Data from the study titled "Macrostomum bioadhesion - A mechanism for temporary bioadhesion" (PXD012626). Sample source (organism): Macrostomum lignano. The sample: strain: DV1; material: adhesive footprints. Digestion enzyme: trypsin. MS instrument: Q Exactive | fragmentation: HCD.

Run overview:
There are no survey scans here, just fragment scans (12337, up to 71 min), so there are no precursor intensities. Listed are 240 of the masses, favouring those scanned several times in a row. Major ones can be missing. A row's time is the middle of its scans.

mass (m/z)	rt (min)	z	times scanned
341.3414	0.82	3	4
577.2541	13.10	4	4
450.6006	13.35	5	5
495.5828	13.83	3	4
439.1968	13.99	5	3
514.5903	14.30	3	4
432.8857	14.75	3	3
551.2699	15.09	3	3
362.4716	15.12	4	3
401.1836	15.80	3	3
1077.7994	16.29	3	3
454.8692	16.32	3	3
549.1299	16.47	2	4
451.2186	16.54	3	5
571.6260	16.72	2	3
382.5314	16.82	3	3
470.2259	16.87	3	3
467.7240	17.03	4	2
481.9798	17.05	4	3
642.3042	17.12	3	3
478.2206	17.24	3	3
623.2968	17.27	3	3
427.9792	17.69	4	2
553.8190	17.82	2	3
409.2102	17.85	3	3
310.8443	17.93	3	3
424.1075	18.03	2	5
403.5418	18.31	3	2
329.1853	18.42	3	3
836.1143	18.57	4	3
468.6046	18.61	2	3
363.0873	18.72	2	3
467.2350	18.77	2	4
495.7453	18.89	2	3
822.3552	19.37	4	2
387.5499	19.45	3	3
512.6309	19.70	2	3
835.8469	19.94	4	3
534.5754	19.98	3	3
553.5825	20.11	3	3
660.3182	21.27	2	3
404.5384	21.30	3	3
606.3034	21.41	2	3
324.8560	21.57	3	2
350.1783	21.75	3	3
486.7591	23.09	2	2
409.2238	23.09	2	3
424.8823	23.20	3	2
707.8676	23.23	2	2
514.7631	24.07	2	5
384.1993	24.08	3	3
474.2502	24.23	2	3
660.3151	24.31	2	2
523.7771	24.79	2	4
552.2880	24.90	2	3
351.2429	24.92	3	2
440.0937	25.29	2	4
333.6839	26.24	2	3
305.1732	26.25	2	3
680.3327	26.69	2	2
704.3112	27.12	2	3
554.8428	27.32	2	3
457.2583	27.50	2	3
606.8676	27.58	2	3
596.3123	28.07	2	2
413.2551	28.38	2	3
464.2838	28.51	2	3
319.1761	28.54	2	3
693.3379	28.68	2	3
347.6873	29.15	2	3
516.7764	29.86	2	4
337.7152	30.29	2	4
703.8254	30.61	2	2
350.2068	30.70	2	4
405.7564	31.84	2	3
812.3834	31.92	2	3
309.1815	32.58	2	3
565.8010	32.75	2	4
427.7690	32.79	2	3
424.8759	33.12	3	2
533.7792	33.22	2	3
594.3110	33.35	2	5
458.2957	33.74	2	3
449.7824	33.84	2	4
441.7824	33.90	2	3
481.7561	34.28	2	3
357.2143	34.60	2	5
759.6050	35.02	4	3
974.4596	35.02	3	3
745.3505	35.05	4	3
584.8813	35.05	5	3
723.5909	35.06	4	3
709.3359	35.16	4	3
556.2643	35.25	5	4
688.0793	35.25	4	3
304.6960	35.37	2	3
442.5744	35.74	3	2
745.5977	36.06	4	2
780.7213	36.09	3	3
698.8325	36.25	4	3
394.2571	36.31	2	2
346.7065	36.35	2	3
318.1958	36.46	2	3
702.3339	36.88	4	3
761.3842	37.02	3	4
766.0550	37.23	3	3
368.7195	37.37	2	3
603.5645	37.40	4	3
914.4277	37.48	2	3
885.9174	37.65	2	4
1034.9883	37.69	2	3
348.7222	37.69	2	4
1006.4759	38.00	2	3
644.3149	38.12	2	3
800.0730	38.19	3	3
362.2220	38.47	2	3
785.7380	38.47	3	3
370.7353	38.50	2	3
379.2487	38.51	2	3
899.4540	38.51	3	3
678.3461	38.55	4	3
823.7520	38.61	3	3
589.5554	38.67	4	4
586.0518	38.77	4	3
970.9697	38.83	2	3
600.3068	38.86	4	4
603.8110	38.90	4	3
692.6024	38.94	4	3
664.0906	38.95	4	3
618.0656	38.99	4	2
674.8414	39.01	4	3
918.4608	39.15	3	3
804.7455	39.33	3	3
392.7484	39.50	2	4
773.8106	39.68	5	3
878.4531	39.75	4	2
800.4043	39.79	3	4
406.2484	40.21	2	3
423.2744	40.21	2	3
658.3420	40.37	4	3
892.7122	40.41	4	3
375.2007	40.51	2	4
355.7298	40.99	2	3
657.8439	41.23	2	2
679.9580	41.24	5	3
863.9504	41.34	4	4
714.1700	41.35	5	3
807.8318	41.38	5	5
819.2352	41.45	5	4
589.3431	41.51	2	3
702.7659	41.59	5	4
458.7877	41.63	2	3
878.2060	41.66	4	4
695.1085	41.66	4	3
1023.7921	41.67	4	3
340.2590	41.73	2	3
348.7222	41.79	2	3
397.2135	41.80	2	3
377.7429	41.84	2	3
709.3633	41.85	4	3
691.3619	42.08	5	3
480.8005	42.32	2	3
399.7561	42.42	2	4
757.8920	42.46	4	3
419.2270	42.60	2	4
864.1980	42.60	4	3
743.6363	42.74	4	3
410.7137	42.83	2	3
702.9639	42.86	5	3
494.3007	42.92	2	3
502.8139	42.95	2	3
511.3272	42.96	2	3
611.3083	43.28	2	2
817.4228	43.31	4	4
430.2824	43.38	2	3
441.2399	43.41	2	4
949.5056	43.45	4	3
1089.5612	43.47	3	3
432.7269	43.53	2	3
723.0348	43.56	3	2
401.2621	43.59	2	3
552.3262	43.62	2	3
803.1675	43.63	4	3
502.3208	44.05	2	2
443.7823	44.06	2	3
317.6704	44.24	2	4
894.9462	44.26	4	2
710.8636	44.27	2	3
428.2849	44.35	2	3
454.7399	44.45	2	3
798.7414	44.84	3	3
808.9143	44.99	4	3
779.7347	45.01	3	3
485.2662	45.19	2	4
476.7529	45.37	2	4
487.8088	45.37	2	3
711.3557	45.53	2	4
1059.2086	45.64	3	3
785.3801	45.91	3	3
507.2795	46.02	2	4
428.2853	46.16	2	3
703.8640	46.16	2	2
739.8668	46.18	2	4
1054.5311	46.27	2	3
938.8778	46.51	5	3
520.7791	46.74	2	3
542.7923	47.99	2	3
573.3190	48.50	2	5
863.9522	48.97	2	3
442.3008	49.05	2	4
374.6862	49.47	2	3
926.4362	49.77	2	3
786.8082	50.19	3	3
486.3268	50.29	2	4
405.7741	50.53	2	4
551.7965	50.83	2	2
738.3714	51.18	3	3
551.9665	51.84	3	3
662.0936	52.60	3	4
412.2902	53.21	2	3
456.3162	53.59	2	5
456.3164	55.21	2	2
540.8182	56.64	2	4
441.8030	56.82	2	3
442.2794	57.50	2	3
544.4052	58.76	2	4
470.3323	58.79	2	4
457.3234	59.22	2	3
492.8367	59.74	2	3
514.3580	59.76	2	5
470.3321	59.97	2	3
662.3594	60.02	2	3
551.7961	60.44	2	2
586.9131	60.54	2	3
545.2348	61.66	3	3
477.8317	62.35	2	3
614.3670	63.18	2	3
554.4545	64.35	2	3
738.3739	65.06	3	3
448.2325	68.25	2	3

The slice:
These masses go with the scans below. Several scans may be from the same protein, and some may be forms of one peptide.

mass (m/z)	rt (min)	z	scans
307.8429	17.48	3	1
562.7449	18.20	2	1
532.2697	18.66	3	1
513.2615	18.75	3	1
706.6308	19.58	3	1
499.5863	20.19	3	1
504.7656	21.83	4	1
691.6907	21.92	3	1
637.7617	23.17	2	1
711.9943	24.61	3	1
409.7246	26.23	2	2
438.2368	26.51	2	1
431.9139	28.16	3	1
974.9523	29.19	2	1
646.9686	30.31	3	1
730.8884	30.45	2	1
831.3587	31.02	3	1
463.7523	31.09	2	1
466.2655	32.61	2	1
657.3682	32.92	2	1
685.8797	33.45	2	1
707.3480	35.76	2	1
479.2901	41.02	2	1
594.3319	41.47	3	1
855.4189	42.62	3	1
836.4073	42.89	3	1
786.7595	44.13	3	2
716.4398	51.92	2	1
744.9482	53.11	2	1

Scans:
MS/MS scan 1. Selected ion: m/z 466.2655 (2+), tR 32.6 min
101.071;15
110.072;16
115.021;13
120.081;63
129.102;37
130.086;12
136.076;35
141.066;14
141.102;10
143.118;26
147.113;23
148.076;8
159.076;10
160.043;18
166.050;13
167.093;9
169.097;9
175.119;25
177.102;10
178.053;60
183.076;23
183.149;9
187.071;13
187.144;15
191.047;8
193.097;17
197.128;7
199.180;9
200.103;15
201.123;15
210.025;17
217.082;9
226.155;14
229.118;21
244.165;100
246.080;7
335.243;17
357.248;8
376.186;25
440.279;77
What it could be:
* AQDLFIPK: 0.95
Labelled peaks: y2 = 244.165, immonium F = 120.081, y1-H2O = 129.102, int DLF = 376.186, y1 = 147.113, b2-NH3 = 183.076, b2 = 200.103, immonium Q = 101.071, y2-H2O = 226.155, y1-NH3 = 130.086, y3 = 357.248

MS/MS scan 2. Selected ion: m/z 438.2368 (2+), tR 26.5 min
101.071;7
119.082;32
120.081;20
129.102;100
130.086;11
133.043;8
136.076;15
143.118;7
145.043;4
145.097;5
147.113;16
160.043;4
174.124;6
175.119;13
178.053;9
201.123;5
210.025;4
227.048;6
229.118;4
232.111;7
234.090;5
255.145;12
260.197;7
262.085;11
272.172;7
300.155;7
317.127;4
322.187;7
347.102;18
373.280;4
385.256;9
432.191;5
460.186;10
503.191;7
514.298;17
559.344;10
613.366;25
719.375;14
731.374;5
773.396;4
What it could be:
* (+57.02)-VC(+57.02)ADLIK: 0.90
Labelled peaks: a1 = 129.102, int C(+57.02)AD = 347.102, y1 = 147.113, y6 = 719.375, y1-NH3 = 130.086, int C(+57.02)ADL = 460.186, y5 = 559.344, immonium C(cam) = 133.043, b4 = 503.191, y2 = 260.197, int ADL = 300.155, y3 = 373.280, b2 = 317.127

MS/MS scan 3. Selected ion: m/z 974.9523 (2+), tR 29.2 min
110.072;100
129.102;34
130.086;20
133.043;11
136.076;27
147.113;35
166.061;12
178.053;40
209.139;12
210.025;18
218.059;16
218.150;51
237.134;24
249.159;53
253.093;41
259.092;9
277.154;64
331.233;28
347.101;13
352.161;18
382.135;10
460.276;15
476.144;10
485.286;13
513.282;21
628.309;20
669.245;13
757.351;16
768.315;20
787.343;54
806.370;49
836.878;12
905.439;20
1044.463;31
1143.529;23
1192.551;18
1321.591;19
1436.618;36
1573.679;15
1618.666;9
What it could be:
* YLVHDESEAVGC(+57.02)EELAK: 0.99
Labelled peaks: immonium H = 110.072, b2 = 277.154, y14++ = 787.343, a2 = 249.159, y2 = 218.150, y7 = 806.370, int HD = 253.093, y13 = 1436.618, y1 = 147.113, y1-H2O = 129.102, b9 = 1044.463, y3 = 331.233, immonium Y = 136.076, int VH = 237.134, b10 = 1143.529, b4 = 513.282, y1-NH3 = 130.086, y8 = 905.439, b5 = 628.309, y12 = 1321.591, y11 = 1192.551, int VHD = 352.161, b6 = 757.351, int GC(+57.02) = 218.059, y4 = 460.276, y14 = 1573.679, a4 = 485.286, int GC(+57.02)E = 347.101, int VH-CO = 209.139, y15++ = 836.878, immonium C(cam) = 133.043, int GC(+57.02)EE = 476.144, int HDE = 382.135, int EE = 259.092, b14 = 1618.666

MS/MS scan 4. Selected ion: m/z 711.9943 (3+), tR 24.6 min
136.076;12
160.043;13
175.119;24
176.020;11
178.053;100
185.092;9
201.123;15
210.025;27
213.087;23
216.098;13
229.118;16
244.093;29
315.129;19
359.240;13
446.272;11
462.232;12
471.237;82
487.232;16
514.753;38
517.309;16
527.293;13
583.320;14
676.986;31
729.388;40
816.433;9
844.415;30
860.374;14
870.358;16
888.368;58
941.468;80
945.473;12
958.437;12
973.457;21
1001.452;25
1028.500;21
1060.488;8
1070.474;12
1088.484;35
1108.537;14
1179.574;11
What it could be: not identified

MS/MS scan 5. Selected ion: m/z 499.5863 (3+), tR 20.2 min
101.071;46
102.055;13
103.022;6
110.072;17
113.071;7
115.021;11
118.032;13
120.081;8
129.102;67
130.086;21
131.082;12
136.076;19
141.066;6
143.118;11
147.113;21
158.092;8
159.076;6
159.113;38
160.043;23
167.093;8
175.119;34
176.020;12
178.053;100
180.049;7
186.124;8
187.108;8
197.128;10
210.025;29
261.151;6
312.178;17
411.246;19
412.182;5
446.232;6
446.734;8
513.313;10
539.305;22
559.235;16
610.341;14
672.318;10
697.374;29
What it could be:
* DGKEELQSAQVHR: 0.99
Labelled peaks: immonium Q = 101.071, y1 = 175.119, y6 = 697.374, y4 = 539.305, y3 = 411.246, immonium H = 110.072, y2 = 312.178, b5 = 559.235, y5 = 610.341, immonium E = 102.055, b6 = 672.318, y1-NH3 = 158.092, b4-H2O = 412.182

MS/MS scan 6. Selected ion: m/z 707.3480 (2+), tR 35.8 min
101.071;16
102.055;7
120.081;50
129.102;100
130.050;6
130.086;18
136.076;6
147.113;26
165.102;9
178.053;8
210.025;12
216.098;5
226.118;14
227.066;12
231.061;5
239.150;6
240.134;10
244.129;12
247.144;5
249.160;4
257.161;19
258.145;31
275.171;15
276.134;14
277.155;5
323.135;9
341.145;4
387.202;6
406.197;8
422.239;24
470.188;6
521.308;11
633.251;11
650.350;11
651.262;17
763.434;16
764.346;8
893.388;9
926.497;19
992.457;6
What it could be:
* (+42.01)-SDDKYIEVFQK: 0.99
Labelled peaks: y1-H2O = 129.102, immonium F = 120.081, y2-NH3 = 258.145, y1 = 147.113, y3 = 422.239, y2-H2O = 257.161, y7 = 926.497, y1-NH3 = 130.086, b5 = 651.262, immonium Q = 101.071, y6 = 763.434, y2 = 275.171, int FQ = 276.134, int DK = 244.129, b2-H2O = 227.066, b5-H2O = 633.251, y5 = 650.350, y4 = 521.308, b7 = 893.388, int YIE = 406.197, b6 = 764.346, a1 = 102.055, b4-H2O = 470.188, b8 = 992.457, immonium Y = 136.076, b1 = 130.050, int VF = 247.144, int DD = 231.061, int YI = 277.155, int YI-CO = 249.160

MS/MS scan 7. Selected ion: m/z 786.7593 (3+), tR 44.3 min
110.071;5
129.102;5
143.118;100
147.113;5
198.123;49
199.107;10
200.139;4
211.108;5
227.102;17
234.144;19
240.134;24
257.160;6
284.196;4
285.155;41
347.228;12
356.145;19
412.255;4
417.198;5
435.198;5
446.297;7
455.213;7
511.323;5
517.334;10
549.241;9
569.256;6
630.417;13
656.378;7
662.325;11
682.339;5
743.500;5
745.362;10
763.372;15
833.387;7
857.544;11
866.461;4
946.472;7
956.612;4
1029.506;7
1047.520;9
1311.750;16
What it could be:
* (+57.02)-LNPAEHNLTPEEVNILAVISK: 0.70
* another sequence or form: 0.30
Labelled peaks: a1 = 143.118, b2 = 285.155, int PEE = 356.145, y2 = 234.144, int PE = 227.102, y12 = 1311.750, y6 = 630.417, y3 = 347.228, y8 = 857.544, int PAEHNL = 662.325, y5 = 517.334, int TP = 199.107, b9 = 1047.520, int PAEHN = 549.241, y12++ = 656.378, b7 = 833.387, y4 = 446.297, b8 = 946.472, b9-H2O = 1029.506, int PEEV = 455.213, int PEEVN = 569.256, a2 = 257.160, y1 = 147.113, b7++ = 417.198, int PAEH = 435.198, y1-H2O = 129.102, int PEEVNI = 682.339, y7 = 743.500, immonium H = 110.071, y9 = 956.612, int LAV = 284.196, int NILA = 412.255

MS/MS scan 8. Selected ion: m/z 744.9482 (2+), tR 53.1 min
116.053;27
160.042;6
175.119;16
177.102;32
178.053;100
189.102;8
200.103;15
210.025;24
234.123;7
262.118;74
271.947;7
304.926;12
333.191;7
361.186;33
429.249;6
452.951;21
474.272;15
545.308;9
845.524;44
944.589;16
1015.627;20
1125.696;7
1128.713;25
What it could be:
* (+57.02)-FGVLAVPTFLLVR: 0.70
* another sequence or form: 0.30
Labelled peaks: b2 = 262.118, y7 = 845.524, b3 = 361.186, a1 = 177.102, y10 = 1128.713, y9 = 1015.627, y8 = 944.589, y1 = 175.119, b4 = 474.272, b5 = 545.308, a2 = 234.123, a3 = 333.191

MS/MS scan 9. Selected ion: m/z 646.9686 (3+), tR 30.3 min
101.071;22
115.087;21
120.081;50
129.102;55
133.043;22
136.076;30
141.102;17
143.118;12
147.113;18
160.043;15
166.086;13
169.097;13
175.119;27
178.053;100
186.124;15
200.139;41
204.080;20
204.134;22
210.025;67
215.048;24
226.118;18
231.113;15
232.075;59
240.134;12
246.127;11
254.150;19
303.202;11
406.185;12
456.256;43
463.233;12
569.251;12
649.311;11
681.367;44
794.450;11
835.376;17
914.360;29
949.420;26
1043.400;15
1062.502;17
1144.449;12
What it could be:
* RGELPQLTEGC(+57.02)QYAC(+57.02)R picked at isotope +1: 0.99
Labelled peaks: b6 = 681.367, b4 = 456.256, immonium Y = 136.076, y7 = 914.360, y1 = 175.119, immonium Q = 101.071, immonium C(cam) = 133.043, y8 = 1043.400, y3 = 406.185, y4 = 569.251, y9 = 1144.449, b7 = 794.450

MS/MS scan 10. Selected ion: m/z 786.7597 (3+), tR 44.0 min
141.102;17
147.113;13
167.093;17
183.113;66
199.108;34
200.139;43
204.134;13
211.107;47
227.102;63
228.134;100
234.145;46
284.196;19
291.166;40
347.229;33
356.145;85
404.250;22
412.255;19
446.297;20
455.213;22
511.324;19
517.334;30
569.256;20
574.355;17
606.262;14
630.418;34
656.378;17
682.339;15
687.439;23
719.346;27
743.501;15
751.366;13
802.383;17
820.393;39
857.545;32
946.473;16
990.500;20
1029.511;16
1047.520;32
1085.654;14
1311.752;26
What it could be:
* LNPAEH(+57.02)NLTPEEVNILAVISK: 0.65
* LNPAE(+57.02)HNLTPEEVNILAVISK: 0.05
* another sequence or form: 0.30
Labelled peaks, assuming the first: b2 = 228.134, int PEE = 356.145, int PE = 227.102, b2-NH3 = 211.107, y2 = 234.145, a2 = 200.139, int TP = 199.108, y6 = 630.418, y3 = 347.229, y8 = 857.545, b9 = 1047.520, y5 = 517.334, b6 = 719.346, y12 = 1311.752, int PEEV = 455.213, y4 = 446.297, int PEEVN = 569.256, int LAV = 284.196, int NILA = 412.255, y12++ = 656.378, b8 = 946.473, b9-H2O = 1029.511, int PEEVNI = 682.339, y7 = 743.501, y10 = 1085.654, int PAEH(+57.02)N = 606.262, b13++ = 751.366, y1 = 147.113

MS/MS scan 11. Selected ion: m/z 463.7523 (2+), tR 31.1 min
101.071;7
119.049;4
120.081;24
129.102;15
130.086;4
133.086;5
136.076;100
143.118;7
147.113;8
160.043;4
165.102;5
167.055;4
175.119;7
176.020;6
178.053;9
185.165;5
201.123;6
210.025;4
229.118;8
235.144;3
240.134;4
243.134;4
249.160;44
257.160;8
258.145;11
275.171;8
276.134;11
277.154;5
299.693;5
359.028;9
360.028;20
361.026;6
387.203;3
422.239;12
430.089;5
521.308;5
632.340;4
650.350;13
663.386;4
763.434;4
Relative to scan 6, this peptide measures about 487.19 Da lighter. Recurring here: scan 6's y1, y2, y3, y4, y5 and y6. Shifted by that mass: that scan's b6 to 277.154 (b2 here).
What it could be:
* YIEVFQK: 0.99
Labelled peaks: immonium Y = 136.076, a2 = 249.160, immonium F = 120.081, y1-H2O = 129.102, y5 = 650.350, y3 = 422.239, y2-NH3 = 258.145, int FQ = 276.134, y2 = 275.171, y1 = 147.113, int EV = 229.118, y2-H2O = 257.160, immonium Q = 101.071, int EV-CO = 201.123, y4 = 521.308, b2 = 277.154, int IE = 243.134, y5-H2O = 632.340, y6 = 763.434, y1-NH3 = 130.086

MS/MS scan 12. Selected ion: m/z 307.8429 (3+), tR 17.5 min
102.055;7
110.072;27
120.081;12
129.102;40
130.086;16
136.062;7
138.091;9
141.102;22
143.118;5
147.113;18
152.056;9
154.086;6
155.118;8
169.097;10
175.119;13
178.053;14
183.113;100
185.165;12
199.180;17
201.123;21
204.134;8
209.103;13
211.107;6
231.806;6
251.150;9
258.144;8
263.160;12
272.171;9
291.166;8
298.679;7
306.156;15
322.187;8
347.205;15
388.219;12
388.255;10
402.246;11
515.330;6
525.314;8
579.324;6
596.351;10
What it could be:
* EVPAHLQK: 0.99
Labelled peaks: y1-H2O = 129.102, immonium H = 110.072, a2 = 201.123, y1 = 147.113, y1-NH3 = 130.086, int PAH = 306.156, y6++ = 347.205, y4++ = 263.160, y5 = 596.351, y3 = 388.255, y2++ = 138.091, y4 = 525.314, y2-NH3 = 258.144, int AHL = 322.187, y5++ = 298.679, a1 = 102.055, b2-H2O = 211.107, y6+++ = 231.806, y5-NH3 = 579.324

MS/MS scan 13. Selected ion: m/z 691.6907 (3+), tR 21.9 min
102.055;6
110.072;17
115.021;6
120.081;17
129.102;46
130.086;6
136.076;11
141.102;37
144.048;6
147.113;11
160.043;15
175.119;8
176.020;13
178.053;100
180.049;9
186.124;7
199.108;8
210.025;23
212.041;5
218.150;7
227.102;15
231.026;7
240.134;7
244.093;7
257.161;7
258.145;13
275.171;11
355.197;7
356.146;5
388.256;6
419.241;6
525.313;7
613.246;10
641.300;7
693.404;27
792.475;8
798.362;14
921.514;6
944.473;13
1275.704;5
Against scan 12, the neutral mass is about 1151.54 Da heavier. The peaks in common include scan 12's y1, y3 and y4.
What it could be:
* (+57.02)-KPEEGAEPEKEVPAHLQK: 0.65
* K(+57.02)PEEGAEPEKEVPAHLQK: 0.05
* another sequence or form: 0.30
Labelled peaks, assuming the first: y1-H2O = 129.102, y6 = 693.404, immonium H = 110.072, b7 = 798.362, y2-NH3 = 258.145, y17++ = 944.473, y2 = 275.171, y1 = 147.113, int PEEGAE = 613.246, y7 = 792.475, b11++ = 641.300, y2-H2O = 257.161, y4 = 525.313, b1 = 186.124, int PEK = 355.197, immonium E = 102.055, y8 = 921.514, y1-NH3 = 130.086, y3 = 388.256, int PAHL = 419.241, int PEE = 356.146, y11 = 1275.704

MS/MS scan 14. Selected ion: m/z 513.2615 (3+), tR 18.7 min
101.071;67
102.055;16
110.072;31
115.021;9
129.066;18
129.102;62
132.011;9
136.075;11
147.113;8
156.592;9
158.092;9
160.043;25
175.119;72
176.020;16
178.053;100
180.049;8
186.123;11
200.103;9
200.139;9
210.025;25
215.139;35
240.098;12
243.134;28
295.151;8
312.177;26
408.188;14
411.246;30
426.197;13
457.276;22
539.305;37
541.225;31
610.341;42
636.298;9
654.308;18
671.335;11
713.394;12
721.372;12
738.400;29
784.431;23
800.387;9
What it could be:
* EGKEDLQQAQVHR: 0.99
Labelled peaks: y1 = 175.119, immonium Q = 101.071, y5 = 610.341, y4 = 539.305, b5-H2O = 541.225, immonium H = 110.072, y3 = 411.246, y6 = 738.400, y2 = 312.177, b6-H2O = 654.308, a1 = 102.055, b4-H2O = 426.197, y6-NH3 = 721.372, int GK = 186.123, int QA = 200.103, y2++ = 156.592, y1-NH3 = 158.092, y2-NH3 = 295.151

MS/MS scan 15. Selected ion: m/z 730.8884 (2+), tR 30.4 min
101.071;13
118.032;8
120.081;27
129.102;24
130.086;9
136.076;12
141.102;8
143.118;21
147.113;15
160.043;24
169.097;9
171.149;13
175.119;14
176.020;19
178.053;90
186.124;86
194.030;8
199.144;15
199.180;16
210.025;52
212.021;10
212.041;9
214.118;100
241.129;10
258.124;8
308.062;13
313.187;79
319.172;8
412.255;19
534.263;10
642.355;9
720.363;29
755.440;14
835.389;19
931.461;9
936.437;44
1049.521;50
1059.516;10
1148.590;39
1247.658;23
What it could be:
* NVVVITDSVTNSGR: 0.99
Labelled peaks: b2 = 214.118, a2 = 186.124, b3 = 313.187, y10 = 1049.521, y9 = 936.437, y11 = 1148.590, y7 = 720.363, y12 = 1247.658, y8 = 835.389, b4 = 412.255, int VV = 199.144, y1 = 175.119, int VV-CO = 171.149, y5 = 534.263, y3 = 319.172

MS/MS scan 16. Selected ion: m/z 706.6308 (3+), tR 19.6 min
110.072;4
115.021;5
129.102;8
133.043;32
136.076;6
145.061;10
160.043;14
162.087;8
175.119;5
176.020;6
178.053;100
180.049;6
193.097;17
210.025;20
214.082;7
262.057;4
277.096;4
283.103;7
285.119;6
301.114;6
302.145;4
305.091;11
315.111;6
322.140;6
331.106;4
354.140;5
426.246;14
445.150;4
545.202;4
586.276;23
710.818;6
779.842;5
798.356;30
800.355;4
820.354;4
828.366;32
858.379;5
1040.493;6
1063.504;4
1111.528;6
What it could be:
* SGC(+57.02)SAPGC(+57.02)TEANKPDC(+57.02)PPGR: 0.99
Labelled peaks: immonium C(cam) = 133.043, y15++ = 828.366, y7 = 798.356, y5 = 586.276, y4 = 426.246, b3 = 305.091, b2 = 145.061, y10 = 1111.528, y9 = 1040.493, int PGC(+57.02) = 315.111, y14++ = 779.842, y1 = 175.119, b5-H2O = 445.150, int PGC(+57.02)TE = 545.202, a3 = 277.096

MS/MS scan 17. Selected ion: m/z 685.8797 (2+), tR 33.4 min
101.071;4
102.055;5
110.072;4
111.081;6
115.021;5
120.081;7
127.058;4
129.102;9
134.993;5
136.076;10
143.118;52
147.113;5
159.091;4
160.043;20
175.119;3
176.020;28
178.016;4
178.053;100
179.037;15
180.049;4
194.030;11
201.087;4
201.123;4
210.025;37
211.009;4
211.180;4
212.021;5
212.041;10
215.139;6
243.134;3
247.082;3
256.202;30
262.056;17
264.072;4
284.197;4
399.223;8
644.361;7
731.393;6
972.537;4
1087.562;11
What it could be:
* (+57.02)-LIDLQSPAETVK: 0.40
* another sequence or form: 0.60
Labelled peaks: a1 = 143.118, a2 = 256.202, y10 = 1087.562, y1-H2O = 129.102, b3 = 399.223, y6 = 644.361, y7 = 731.393, immonium E = 102.055, y1 = 147.113, y9 = 972.537, b2 = 284.197, immonium Q = 101.071

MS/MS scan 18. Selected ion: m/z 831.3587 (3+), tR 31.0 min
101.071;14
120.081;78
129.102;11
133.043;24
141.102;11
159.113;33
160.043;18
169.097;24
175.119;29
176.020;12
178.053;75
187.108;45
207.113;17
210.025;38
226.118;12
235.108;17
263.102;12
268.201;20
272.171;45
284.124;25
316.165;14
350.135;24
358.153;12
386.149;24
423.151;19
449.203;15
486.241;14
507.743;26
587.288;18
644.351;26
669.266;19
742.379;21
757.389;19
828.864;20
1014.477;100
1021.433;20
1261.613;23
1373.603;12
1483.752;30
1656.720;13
What it could be:
* VSFDPAGC(+57.02)PADAC(+57.02)QPC(+57.02)GLTSSHR picked at isotope +2: 0.90
Labelled peaks: y9 = 1014.477, immonium F = 120.081, b2 = 187.108, a2 = 159.113, y1 = 175.119, y9++ = 507.743, int DPA = 284.124, immonium C(cam) = 133.043, int C(+57.02)QP = 386.149, int SFD = 350.135, b2-H2O = 169.097, y19++ = 1021.433, y15++ = 828.864, y7 = 757.389, y5 = 587.288, int SF = 235.108, int SF-CO = 207.113, b4 = 449.203, immonium Q = 101.071, b3-H2O = 316.165, y4 = 486.241, y15 = 1656.720, int FD = 263.102, y12 = 1373.603, int QP = 226.118

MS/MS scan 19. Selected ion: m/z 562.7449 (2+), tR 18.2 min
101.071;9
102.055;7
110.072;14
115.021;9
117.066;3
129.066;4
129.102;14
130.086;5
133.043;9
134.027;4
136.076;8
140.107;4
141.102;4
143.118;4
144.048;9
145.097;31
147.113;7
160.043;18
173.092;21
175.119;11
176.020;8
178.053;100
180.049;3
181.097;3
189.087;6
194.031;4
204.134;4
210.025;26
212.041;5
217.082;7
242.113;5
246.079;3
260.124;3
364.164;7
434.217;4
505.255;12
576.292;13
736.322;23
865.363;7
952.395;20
What it could be:
* TASEC(+57.02)AAC(+57.02)VR: 0.99
Labelled peaks: a2 = 145.097, y6 = 736.322, b2 = 173.092, y8 = 952.395, y5 = 576.292, y4 = 505.255, y1 = 175.119, immonium C(cam) = 133.043, y7 = 865.363, immonium E = 102.055, b3-H2O = 242.113, y3 = 434.217, b3 = 260.124

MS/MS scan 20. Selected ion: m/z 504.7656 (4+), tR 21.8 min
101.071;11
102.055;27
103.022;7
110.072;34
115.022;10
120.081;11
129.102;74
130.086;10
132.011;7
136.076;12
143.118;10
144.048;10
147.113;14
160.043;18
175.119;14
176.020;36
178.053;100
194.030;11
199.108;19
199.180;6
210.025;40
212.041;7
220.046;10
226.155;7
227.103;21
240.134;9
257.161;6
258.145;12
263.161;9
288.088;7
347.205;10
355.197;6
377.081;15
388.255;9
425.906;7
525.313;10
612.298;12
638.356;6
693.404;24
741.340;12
Compared with scan 12, the neutral mass is about 1094.53 Da heavier. Recurring here: that scan's y1, y3, y4, y4++ and y6++.
What it could be:
* KPEEGAEPEKEVPAHLQK: 0.90
Labelled peaks: y1-H2O = 129.102, immonium H = 110.072, immonium E = 102.055, y6 = 693.404, y1 = 147.113, y2-NH3 = 258.145, b7 = 741.340, b6 = 612.298, immonium Q = 101.071, y6++ = 347.205, y1-NH3 = 130.086, y4 = 525.313, y3 = 388.255, y4++ = 263.161, b2 = 226.155, y11+++ = 425.906, b3 = 355.197, y11++ = 638.356, y2-H2O = 257.161

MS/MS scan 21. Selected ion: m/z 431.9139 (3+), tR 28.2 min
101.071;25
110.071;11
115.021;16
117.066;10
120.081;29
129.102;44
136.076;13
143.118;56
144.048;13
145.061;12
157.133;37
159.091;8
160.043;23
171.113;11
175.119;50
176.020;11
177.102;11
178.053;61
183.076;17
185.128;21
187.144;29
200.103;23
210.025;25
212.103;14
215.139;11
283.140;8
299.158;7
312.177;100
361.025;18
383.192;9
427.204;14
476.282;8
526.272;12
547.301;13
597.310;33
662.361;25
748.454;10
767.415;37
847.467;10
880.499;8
What it could be:
* LAQTIGIAVDHR: 0.99
Labelled peaks: y2 = 312.177, y1 = 175.119, y7 = 767.415, a2 = 157.133, y5 = 597.310, immonium Q = 101.071, b2 = 185.128, y3 = 427.204, y4 = 526.272, immonium H = 110.071, y8 = 880.499, y5++ = 299.158

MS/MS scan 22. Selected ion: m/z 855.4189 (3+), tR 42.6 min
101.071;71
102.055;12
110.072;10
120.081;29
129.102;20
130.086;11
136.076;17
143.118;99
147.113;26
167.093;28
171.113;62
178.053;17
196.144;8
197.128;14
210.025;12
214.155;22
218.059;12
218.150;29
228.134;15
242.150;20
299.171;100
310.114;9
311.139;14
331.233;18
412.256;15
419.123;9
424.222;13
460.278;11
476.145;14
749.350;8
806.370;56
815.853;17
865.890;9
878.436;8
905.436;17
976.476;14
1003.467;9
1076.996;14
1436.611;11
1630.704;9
Relative to scan 3, the neutral mass is about 615.34 Da heavier. Shared peaks include scan 3's y1, y2, y3, y4, y7, y8 and y13.
What it could be:
* AVQLFYLVH(+57.02)DESEAVGC(+57.02)EELAK: 0.85
* another sequence or form: 0.15
Labelled peaks: b3 = 299.171, a2 = 143.118, immonium Q = 101.071, b2 = 171.113, y7 = 806.370, immonium F = 120.081, y2 = 218.150, y1 = 147.113, int QL-CO = 214.155, y1-H2O = 129.102, int QL = 242.150, y3 = 331.233, y8 = 905.436, y14++ = 815.853, immonium Y = 136.076, b4 = 412.256, int VQ = 228.134, int GC(+57.02)EE = 476.145, y9 = 976.476, int FY = 311.139, y18++ = 1076.996, int LFY = 424.222, immonium E = 102.055, int GC(+57.02) = 218.059, y1-NH3 = 130.086, y4 = 460.278, y13 = 1436.611, immonium H = 110.072, int C(+57.02)EE = 419.123, y14 = 1630.704, y17++ = 1003.467, int H(+57.02)D = 310.114, y6 = 749.350

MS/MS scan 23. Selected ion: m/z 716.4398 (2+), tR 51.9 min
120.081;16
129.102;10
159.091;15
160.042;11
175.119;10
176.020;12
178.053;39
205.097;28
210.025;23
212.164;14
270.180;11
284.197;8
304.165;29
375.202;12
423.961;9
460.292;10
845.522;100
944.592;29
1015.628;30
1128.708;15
What it could be:
* FGVLAVPTFLLVR: 0.99
Labelled peaks: y7 = 845.522, y9 = 1015.628, b3 = 304.165, y8 = 944.592, b2 = 205.097, immonium F = 120.081, y10 = 1128.708, int GVL = 270.180, y1 = 175.119, int VLA = 284.197

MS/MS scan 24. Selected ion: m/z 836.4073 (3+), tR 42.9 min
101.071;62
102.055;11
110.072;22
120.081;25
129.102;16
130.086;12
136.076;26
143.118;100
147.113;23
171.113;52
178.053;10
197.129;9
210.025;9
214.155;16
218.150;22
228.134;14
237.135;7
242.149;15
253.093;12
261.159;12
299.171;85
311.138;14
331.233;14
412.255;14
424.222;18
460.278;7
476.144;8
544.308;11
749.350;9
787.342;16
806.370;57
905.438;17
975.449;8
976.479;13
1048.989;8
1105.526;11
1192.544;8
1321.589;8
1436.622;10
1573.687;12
Compared with scan 22, the neutral mass is about 57.03 Da lighter. Shared peaks include scan 22's y2, y3, y4, y6, y7, y8, y9 and y13. Shifted by that mass, divided by the ion's charge: that scan's y14 to 1573.687, y14++ to 787.342.
What it could be:
* AVQLFYLVHDESEAVGC(+57.02)EELAK: 0.99
Labelled peaks: a2 = 143.118, b3 = 299.171, immonium Q = 101.071, y7 = 806.370, b2 = 171.113, immonium Y = 136.076, immonium F = 120.081, y1 = 147.113, immonium H = 110.072, y2 = 218.150, int LFY = 424.222, y8 = 905.438, y1-H2O = 129.102, int QL-CO = 214.155, y14++ = 787.342, int QL = 242.149, y3 = 331.233, int VQ = 228.134, int FY = 311.138, b4 = 412.255, y9 = 976.479, int LF = 261.159, y14 = 1573.687, y1-NH3 = 130.086, int HD = 253.093, y10 = 1105.526, immonium E = 102.055, y13 = 1436.622, y6 = 749.350, int GC(+57.02)EE = 476.144, y11 = 1192.544, y12 = 1321.589, y4 = 460.278, int VH = 237.135

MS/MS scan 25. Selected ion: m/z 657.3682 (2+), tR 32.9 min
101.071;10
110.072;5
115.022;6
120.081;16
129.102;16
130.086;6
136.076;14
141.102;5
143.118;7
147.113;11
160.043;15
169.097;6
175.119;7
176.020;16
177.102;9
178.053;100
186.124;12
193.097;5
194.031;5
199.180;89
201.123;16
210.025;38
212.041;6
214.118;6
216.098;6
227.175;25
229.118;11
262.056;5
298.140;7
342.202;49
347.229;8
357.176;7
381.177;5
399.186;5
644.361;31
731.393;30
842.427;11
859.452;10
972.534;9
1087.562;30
What it could be:
* LIDLQSPAETVK: 0.99
Labelled peaks: a2 = 199.180, b3 = 342.202, y6 = 644.361, y7 = 731.393, y10 = 1087.562, b2 = 227.175, y1-H2O = 129.102, int TV = 201.123, int ID = 229.118, y1 = 147.113, y8-NH3 = 842.427, y8 = 859.452, immonium Q = 101.071, y9 = 972.534, y3 = 347.229, int DLQ = 357.176, int PAE = 298.140, y1-NH3 = 130.086, int QS = 216.098, int PA = 169.097, int PA-CO = 141.102, int PAET = 399.186

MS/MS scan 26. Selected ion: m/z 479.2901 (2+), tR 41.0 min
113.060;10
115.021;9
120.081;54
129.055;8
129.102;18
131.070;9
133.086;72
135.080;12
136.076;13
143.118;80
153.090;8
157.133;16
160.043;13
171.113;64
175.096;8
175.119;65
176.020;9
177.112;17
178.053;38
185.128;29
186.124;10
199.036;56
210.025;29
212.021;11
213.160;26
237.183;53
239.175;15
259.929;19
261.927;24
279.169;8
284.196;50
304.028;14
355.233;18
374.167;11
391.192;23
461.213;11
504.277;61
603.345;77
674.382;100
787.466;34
What it could be:
* GLLAVLTDR: 0.99
Labelled peaks: y6 = 674.382, a2 = 143.118, y5 = 603.345, y1 = 175.119, b2 = 171.113, y4 = 504.277, b3 = 284.196, y7 = 787.466, int LA = 185.128, int VL = 213.160, y3 = 391.192, b4 = 355.233, int LA-CO = 157.133, y3-NH3 = 374.167

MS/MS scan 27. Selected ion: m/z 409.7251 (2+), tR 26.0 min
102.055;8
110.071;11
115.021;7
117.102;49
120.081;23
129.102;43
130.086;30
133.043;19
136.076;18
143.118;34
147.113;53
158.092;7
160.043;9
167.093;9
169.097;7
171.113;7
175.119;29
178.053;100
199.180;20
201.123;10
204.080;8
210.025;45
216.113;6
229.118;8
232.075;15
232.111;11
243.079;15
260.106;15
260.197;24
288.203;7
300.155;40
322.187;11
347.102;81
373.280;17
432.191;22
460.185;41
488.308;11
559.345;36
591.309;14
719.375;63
Compared with scan 2, the neutral mass is about 57.02 Da lighter. Shared peaks include that scan's y1, y2, y3, y5 and y6. Shifted by that mass: that scan's b2 to 260.106.
What it could be:
* VC(+57.02)ADLIK: 0.99
Labelled peaks: int C(+57.02)AD = 347.102, y6 = 719.375, y1 = 147.113, y1-H2O = 129.102, int C(+57.02)ADL = 460.185, int ADL = 300.155, y5 = 559.345, y1-NH3 = 130.086, y2 = 260.197, immonium C(cam) = 133.043, y3 = 373.280, b2 = 260.106, a2 = 232.111, y4 = 488.308

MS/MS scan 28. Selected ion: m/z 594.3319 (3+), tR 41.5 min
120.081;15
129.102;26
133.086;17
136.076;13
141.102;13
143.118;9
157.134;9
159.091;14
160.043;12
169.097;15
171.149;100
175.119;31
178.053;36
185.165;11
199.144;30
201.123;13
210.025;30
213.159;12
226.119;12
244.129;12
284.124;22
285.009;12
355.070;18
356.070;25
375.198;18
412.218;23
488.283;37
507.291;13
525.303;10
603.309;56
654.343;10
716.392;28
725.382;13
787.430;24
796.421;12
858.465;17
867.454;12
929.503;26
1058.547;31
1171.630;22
What it could be:
* VVPADKLEAAALDLAER: 0.99
Labelled peaks: a2 = 171.149, y5 = 603.309, y4 = 488.283, y1 = 175.119, y10 = 1058.547, b2 = 199.144, y6 = 716.392, y9 = 929.503, y7 = 787.430, int PADK = 412.218, y11 = 1171.630, int PAD = 284.124, y3 = 375.198, y8 = 858.465, int PA = 169.097, int PA-CO = 141.102, int DK = 244.129, int PADKLE = 654.343, int PADKL = 525.303

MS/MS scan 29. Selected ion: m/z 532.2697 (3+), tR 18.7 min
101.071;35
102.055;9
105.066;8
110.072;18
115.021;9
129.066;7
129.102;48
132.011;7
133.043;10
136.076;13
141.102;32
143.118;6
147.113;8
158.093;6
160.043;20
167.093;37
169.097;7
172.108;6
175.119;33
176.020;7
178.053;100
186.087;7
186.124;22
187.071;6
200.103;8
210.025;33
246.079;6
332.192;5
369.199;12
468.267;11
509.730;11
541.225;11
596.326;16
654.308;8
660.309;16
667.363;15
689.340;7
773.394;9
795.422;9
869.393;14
Against scan 14, the neutral mass is about 57.02 Da heavier. The peaks in common include that scan's y1. Shifted by that mass: scan 14's y2 to 369.199, y3 to 468.267, y4 to 596.326, y5 to 667.363, y6 to 795.422.
What it could be:
* EGKEDLQQAQVH(+57.02)R: 0.90
Labelled peaks: immonium Q = 101.071, y1 = 175.119, immonium H = 110.072, y4 = 596.326, y5 = 667.363, y2 = 369.199, b5-H2O = 541.225, y3 = 468.267, y6 = 795.422, a1 = 102.055, b6-H2O = 654.308, y1-NH3 = 158.093, b2 = 187.071

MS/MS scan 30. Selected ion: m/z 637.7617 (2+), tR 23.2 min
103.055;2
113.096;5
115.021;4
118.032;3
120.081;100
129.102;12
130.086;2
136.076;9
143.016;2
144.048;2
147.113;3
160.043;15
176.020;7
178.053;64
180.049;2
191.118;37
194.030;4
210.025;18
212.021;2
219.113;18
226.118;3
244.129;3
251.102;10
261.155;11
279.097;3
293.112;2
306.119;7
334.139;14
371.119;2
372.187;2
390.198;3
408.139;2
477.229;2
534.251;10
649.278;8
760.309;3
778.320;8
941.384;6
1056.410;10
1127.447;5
What it could be:
* FADYEDGSENK: 0.99
Labelled peaks: immonium F = 120.081, a2 = 191.118, b2 = 219.113, b3 = 334.139, y1-H2O = 129.102, y2 = 261.155, y5 = 534.251, y9 = 1056.410, int DY-CO = 251.102, immonium Y = 136.076, y6 = 649.278, y7 = 778.320, y8 = 941.384, y10 = 1127.447, y2-NH3 = 244.129, y1 = 147.113, int DY = 279.097, y3 = 390.198, y7-H2O = 760.309, y3-H2O = 372.187, int YE = 293.112, int DYE = 408.139, y4 = 477.229, y1-NH3 = 130.086

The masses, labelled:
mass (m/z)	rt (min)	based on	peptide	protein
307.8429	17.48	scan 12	EVPAHLQK	Otopetrin-2 (A0A1I8JCB4)
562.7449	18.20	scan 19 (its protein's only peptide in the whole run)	TASEC(+57.02)AAC(+57.02)VR	ShKT domain-containing protein (A0A267GR48) (rests on one peptide)
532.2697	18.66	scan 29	EGKEDLQQAQVH(+57.02)R	Small ribosomal subunit protein uS10 (A0A1I8I2Q5)
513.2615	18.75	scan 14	EGKEDLQQAQVHR	Small ribosomal subunit protein uS10 (A0A1I8I2Q5)
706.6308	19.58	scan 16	SGC(+57.02)SAPGC(+57.02)TEANKPDC(+57.02)PPGR	VWFA domain-containing protein (A0A267FKC9)
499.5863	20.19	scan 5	DGKEELQSAQVHR	a variant or close relative of Small ribosomal subunit protein uS10 (A0A1I8I2Q5)
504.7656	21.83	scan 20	KPEEGAEPEKEVPAHLQK	Otopetrin-2 (A0A1I8JCB4)
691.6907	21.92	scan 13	(+57.02)-KPEEGAEPEKEVPAHLQK (uncertain)	Otopetrin-2 (A0A1I8JCB4), if the peptide is right
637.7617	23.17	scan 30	FADYEDGSENK	Otopetrin-2 (A0A1I8JCB4)
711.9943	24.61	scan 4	unlabelled	-
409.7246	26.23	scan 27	VC(+57.02)ADLIK	Small ribosomal subunit protein uS10 (A0A1I8I2Q5)
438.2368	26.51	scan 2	(+57.02)-VC(+57.02)ADLIK	Small ribosomal subunit protein uS10 (A0A1I8I2Q5)
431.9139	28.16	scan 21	LAQTIGIAVDHR	a variant or close relative of 60S ribosomal protein L13 (A0A267GDA5)
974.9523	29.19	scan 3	YLVHDESEAVGC(+57.02)EELAK	Calmodulin (A0A1I8HMP7)
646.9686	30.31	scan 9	RGELPQLTEGC(+57.02)QYAC(+57.02)R picked at isotope +1	VWFA domain-containing protein (A0A267FKC9)
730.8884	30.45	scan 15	NVVVITDSVTNSGR	VWFA domain-containing protein (A0A267FKC9)
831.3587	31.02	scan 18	VSFDPAGC(+57.02)PADAC(+57.02)QPC(+57.02)GLTSSHR picked at isotope +2	VWFA domain-containing protein (A0A267FKC9)
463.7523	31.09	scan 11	YIEVFQK	Calmodulin (A0A1I8HMP7)
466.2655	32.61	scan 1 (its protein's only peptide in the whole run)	AQDLFIPK	RRM domain-containing protein (A0A267E087) (rests on one peptide)
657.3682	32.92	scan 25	LIDLQSPAETVK	Small ribosomal subunit protein uS10 (A0A1I8I2Q5)
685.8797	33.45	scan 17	(+57.02)-LIDLQSPAETVK (only a guess)	Small ribosomal subunit protein uS10 (A0A1I8I2Q5), if the peptide is right
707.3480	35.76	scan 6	(+42.01)-SDDKYIEVFQK	Calmodulin (A0A1I8HMP7)
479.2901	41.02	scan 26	GLLAVLTDR	VWFA domain-containing protein (A0A267FKC9)
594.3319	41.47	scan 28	VVPADKLEAAALDLAER	Probable enoyl-CoA hydratase, mitochondrial (A0A267EPY1)
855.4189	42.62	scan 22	AVQLFYLVH(+57.02)DESEAVGC(+57.02)EELAK	Calmodulin (A0A1I8HMP7)
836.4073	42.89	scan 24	AVQLFYLVHDESEAVGC(+57.02)EELAK	Calmodulin (A0A1I8HMP7)
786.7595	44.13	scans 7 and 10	(+57.02)-LNPAEHNLTPEEVNILAVISK (uncertain)	Calmodulin (A0A1I8HMP7), if the peptide is right
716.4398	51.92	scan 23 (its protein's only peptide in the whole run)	FGVLAVPTFLLVR	Glutaredoxin domain-containing protein (A0A1I8G8I8) (rests on one peptide)
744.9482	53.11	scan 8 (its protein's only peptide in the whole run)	(+57.02)-FGVLAVPTFLLVR (uncertain)	Glutaredoxin domain-containing protein (A0A1I8G8I8), if the peptide is right (rests on one peptide)

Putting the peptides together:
- Scans 2, 5, 14, 25, 27 and 29: 4 peptides of Small ribosomal subunit protein uS10 (A0A1I8I2Q5) or of its close relatives. Scan 17 may belong here too.
- Scans 3, 6, 11, 22 and 24: 4 peptides of Calmodulin (A0A1I8HMP7). These scans cover residues 2-12 and 84-105 of its 309 residues. Scans 7 and 10 may belong here too.
- Scans 9, 15, 16, 18 and 26: 5 peptides of VWFA domain-containing protein (BOX15_Mlig027813g1, A0A267FKC9). These scans cover residues 85-107, 236-255, 1131-1146, 1266-1279 and 1749-1757 of its 2081 residues.
- Scans 12, 20 and 30: 3 peptides of Otopetrin-2 (A0A1I8JCB4). These scans cover residues 41-58 and 66-76 of its 734 residues. Scan 13 may belong here too.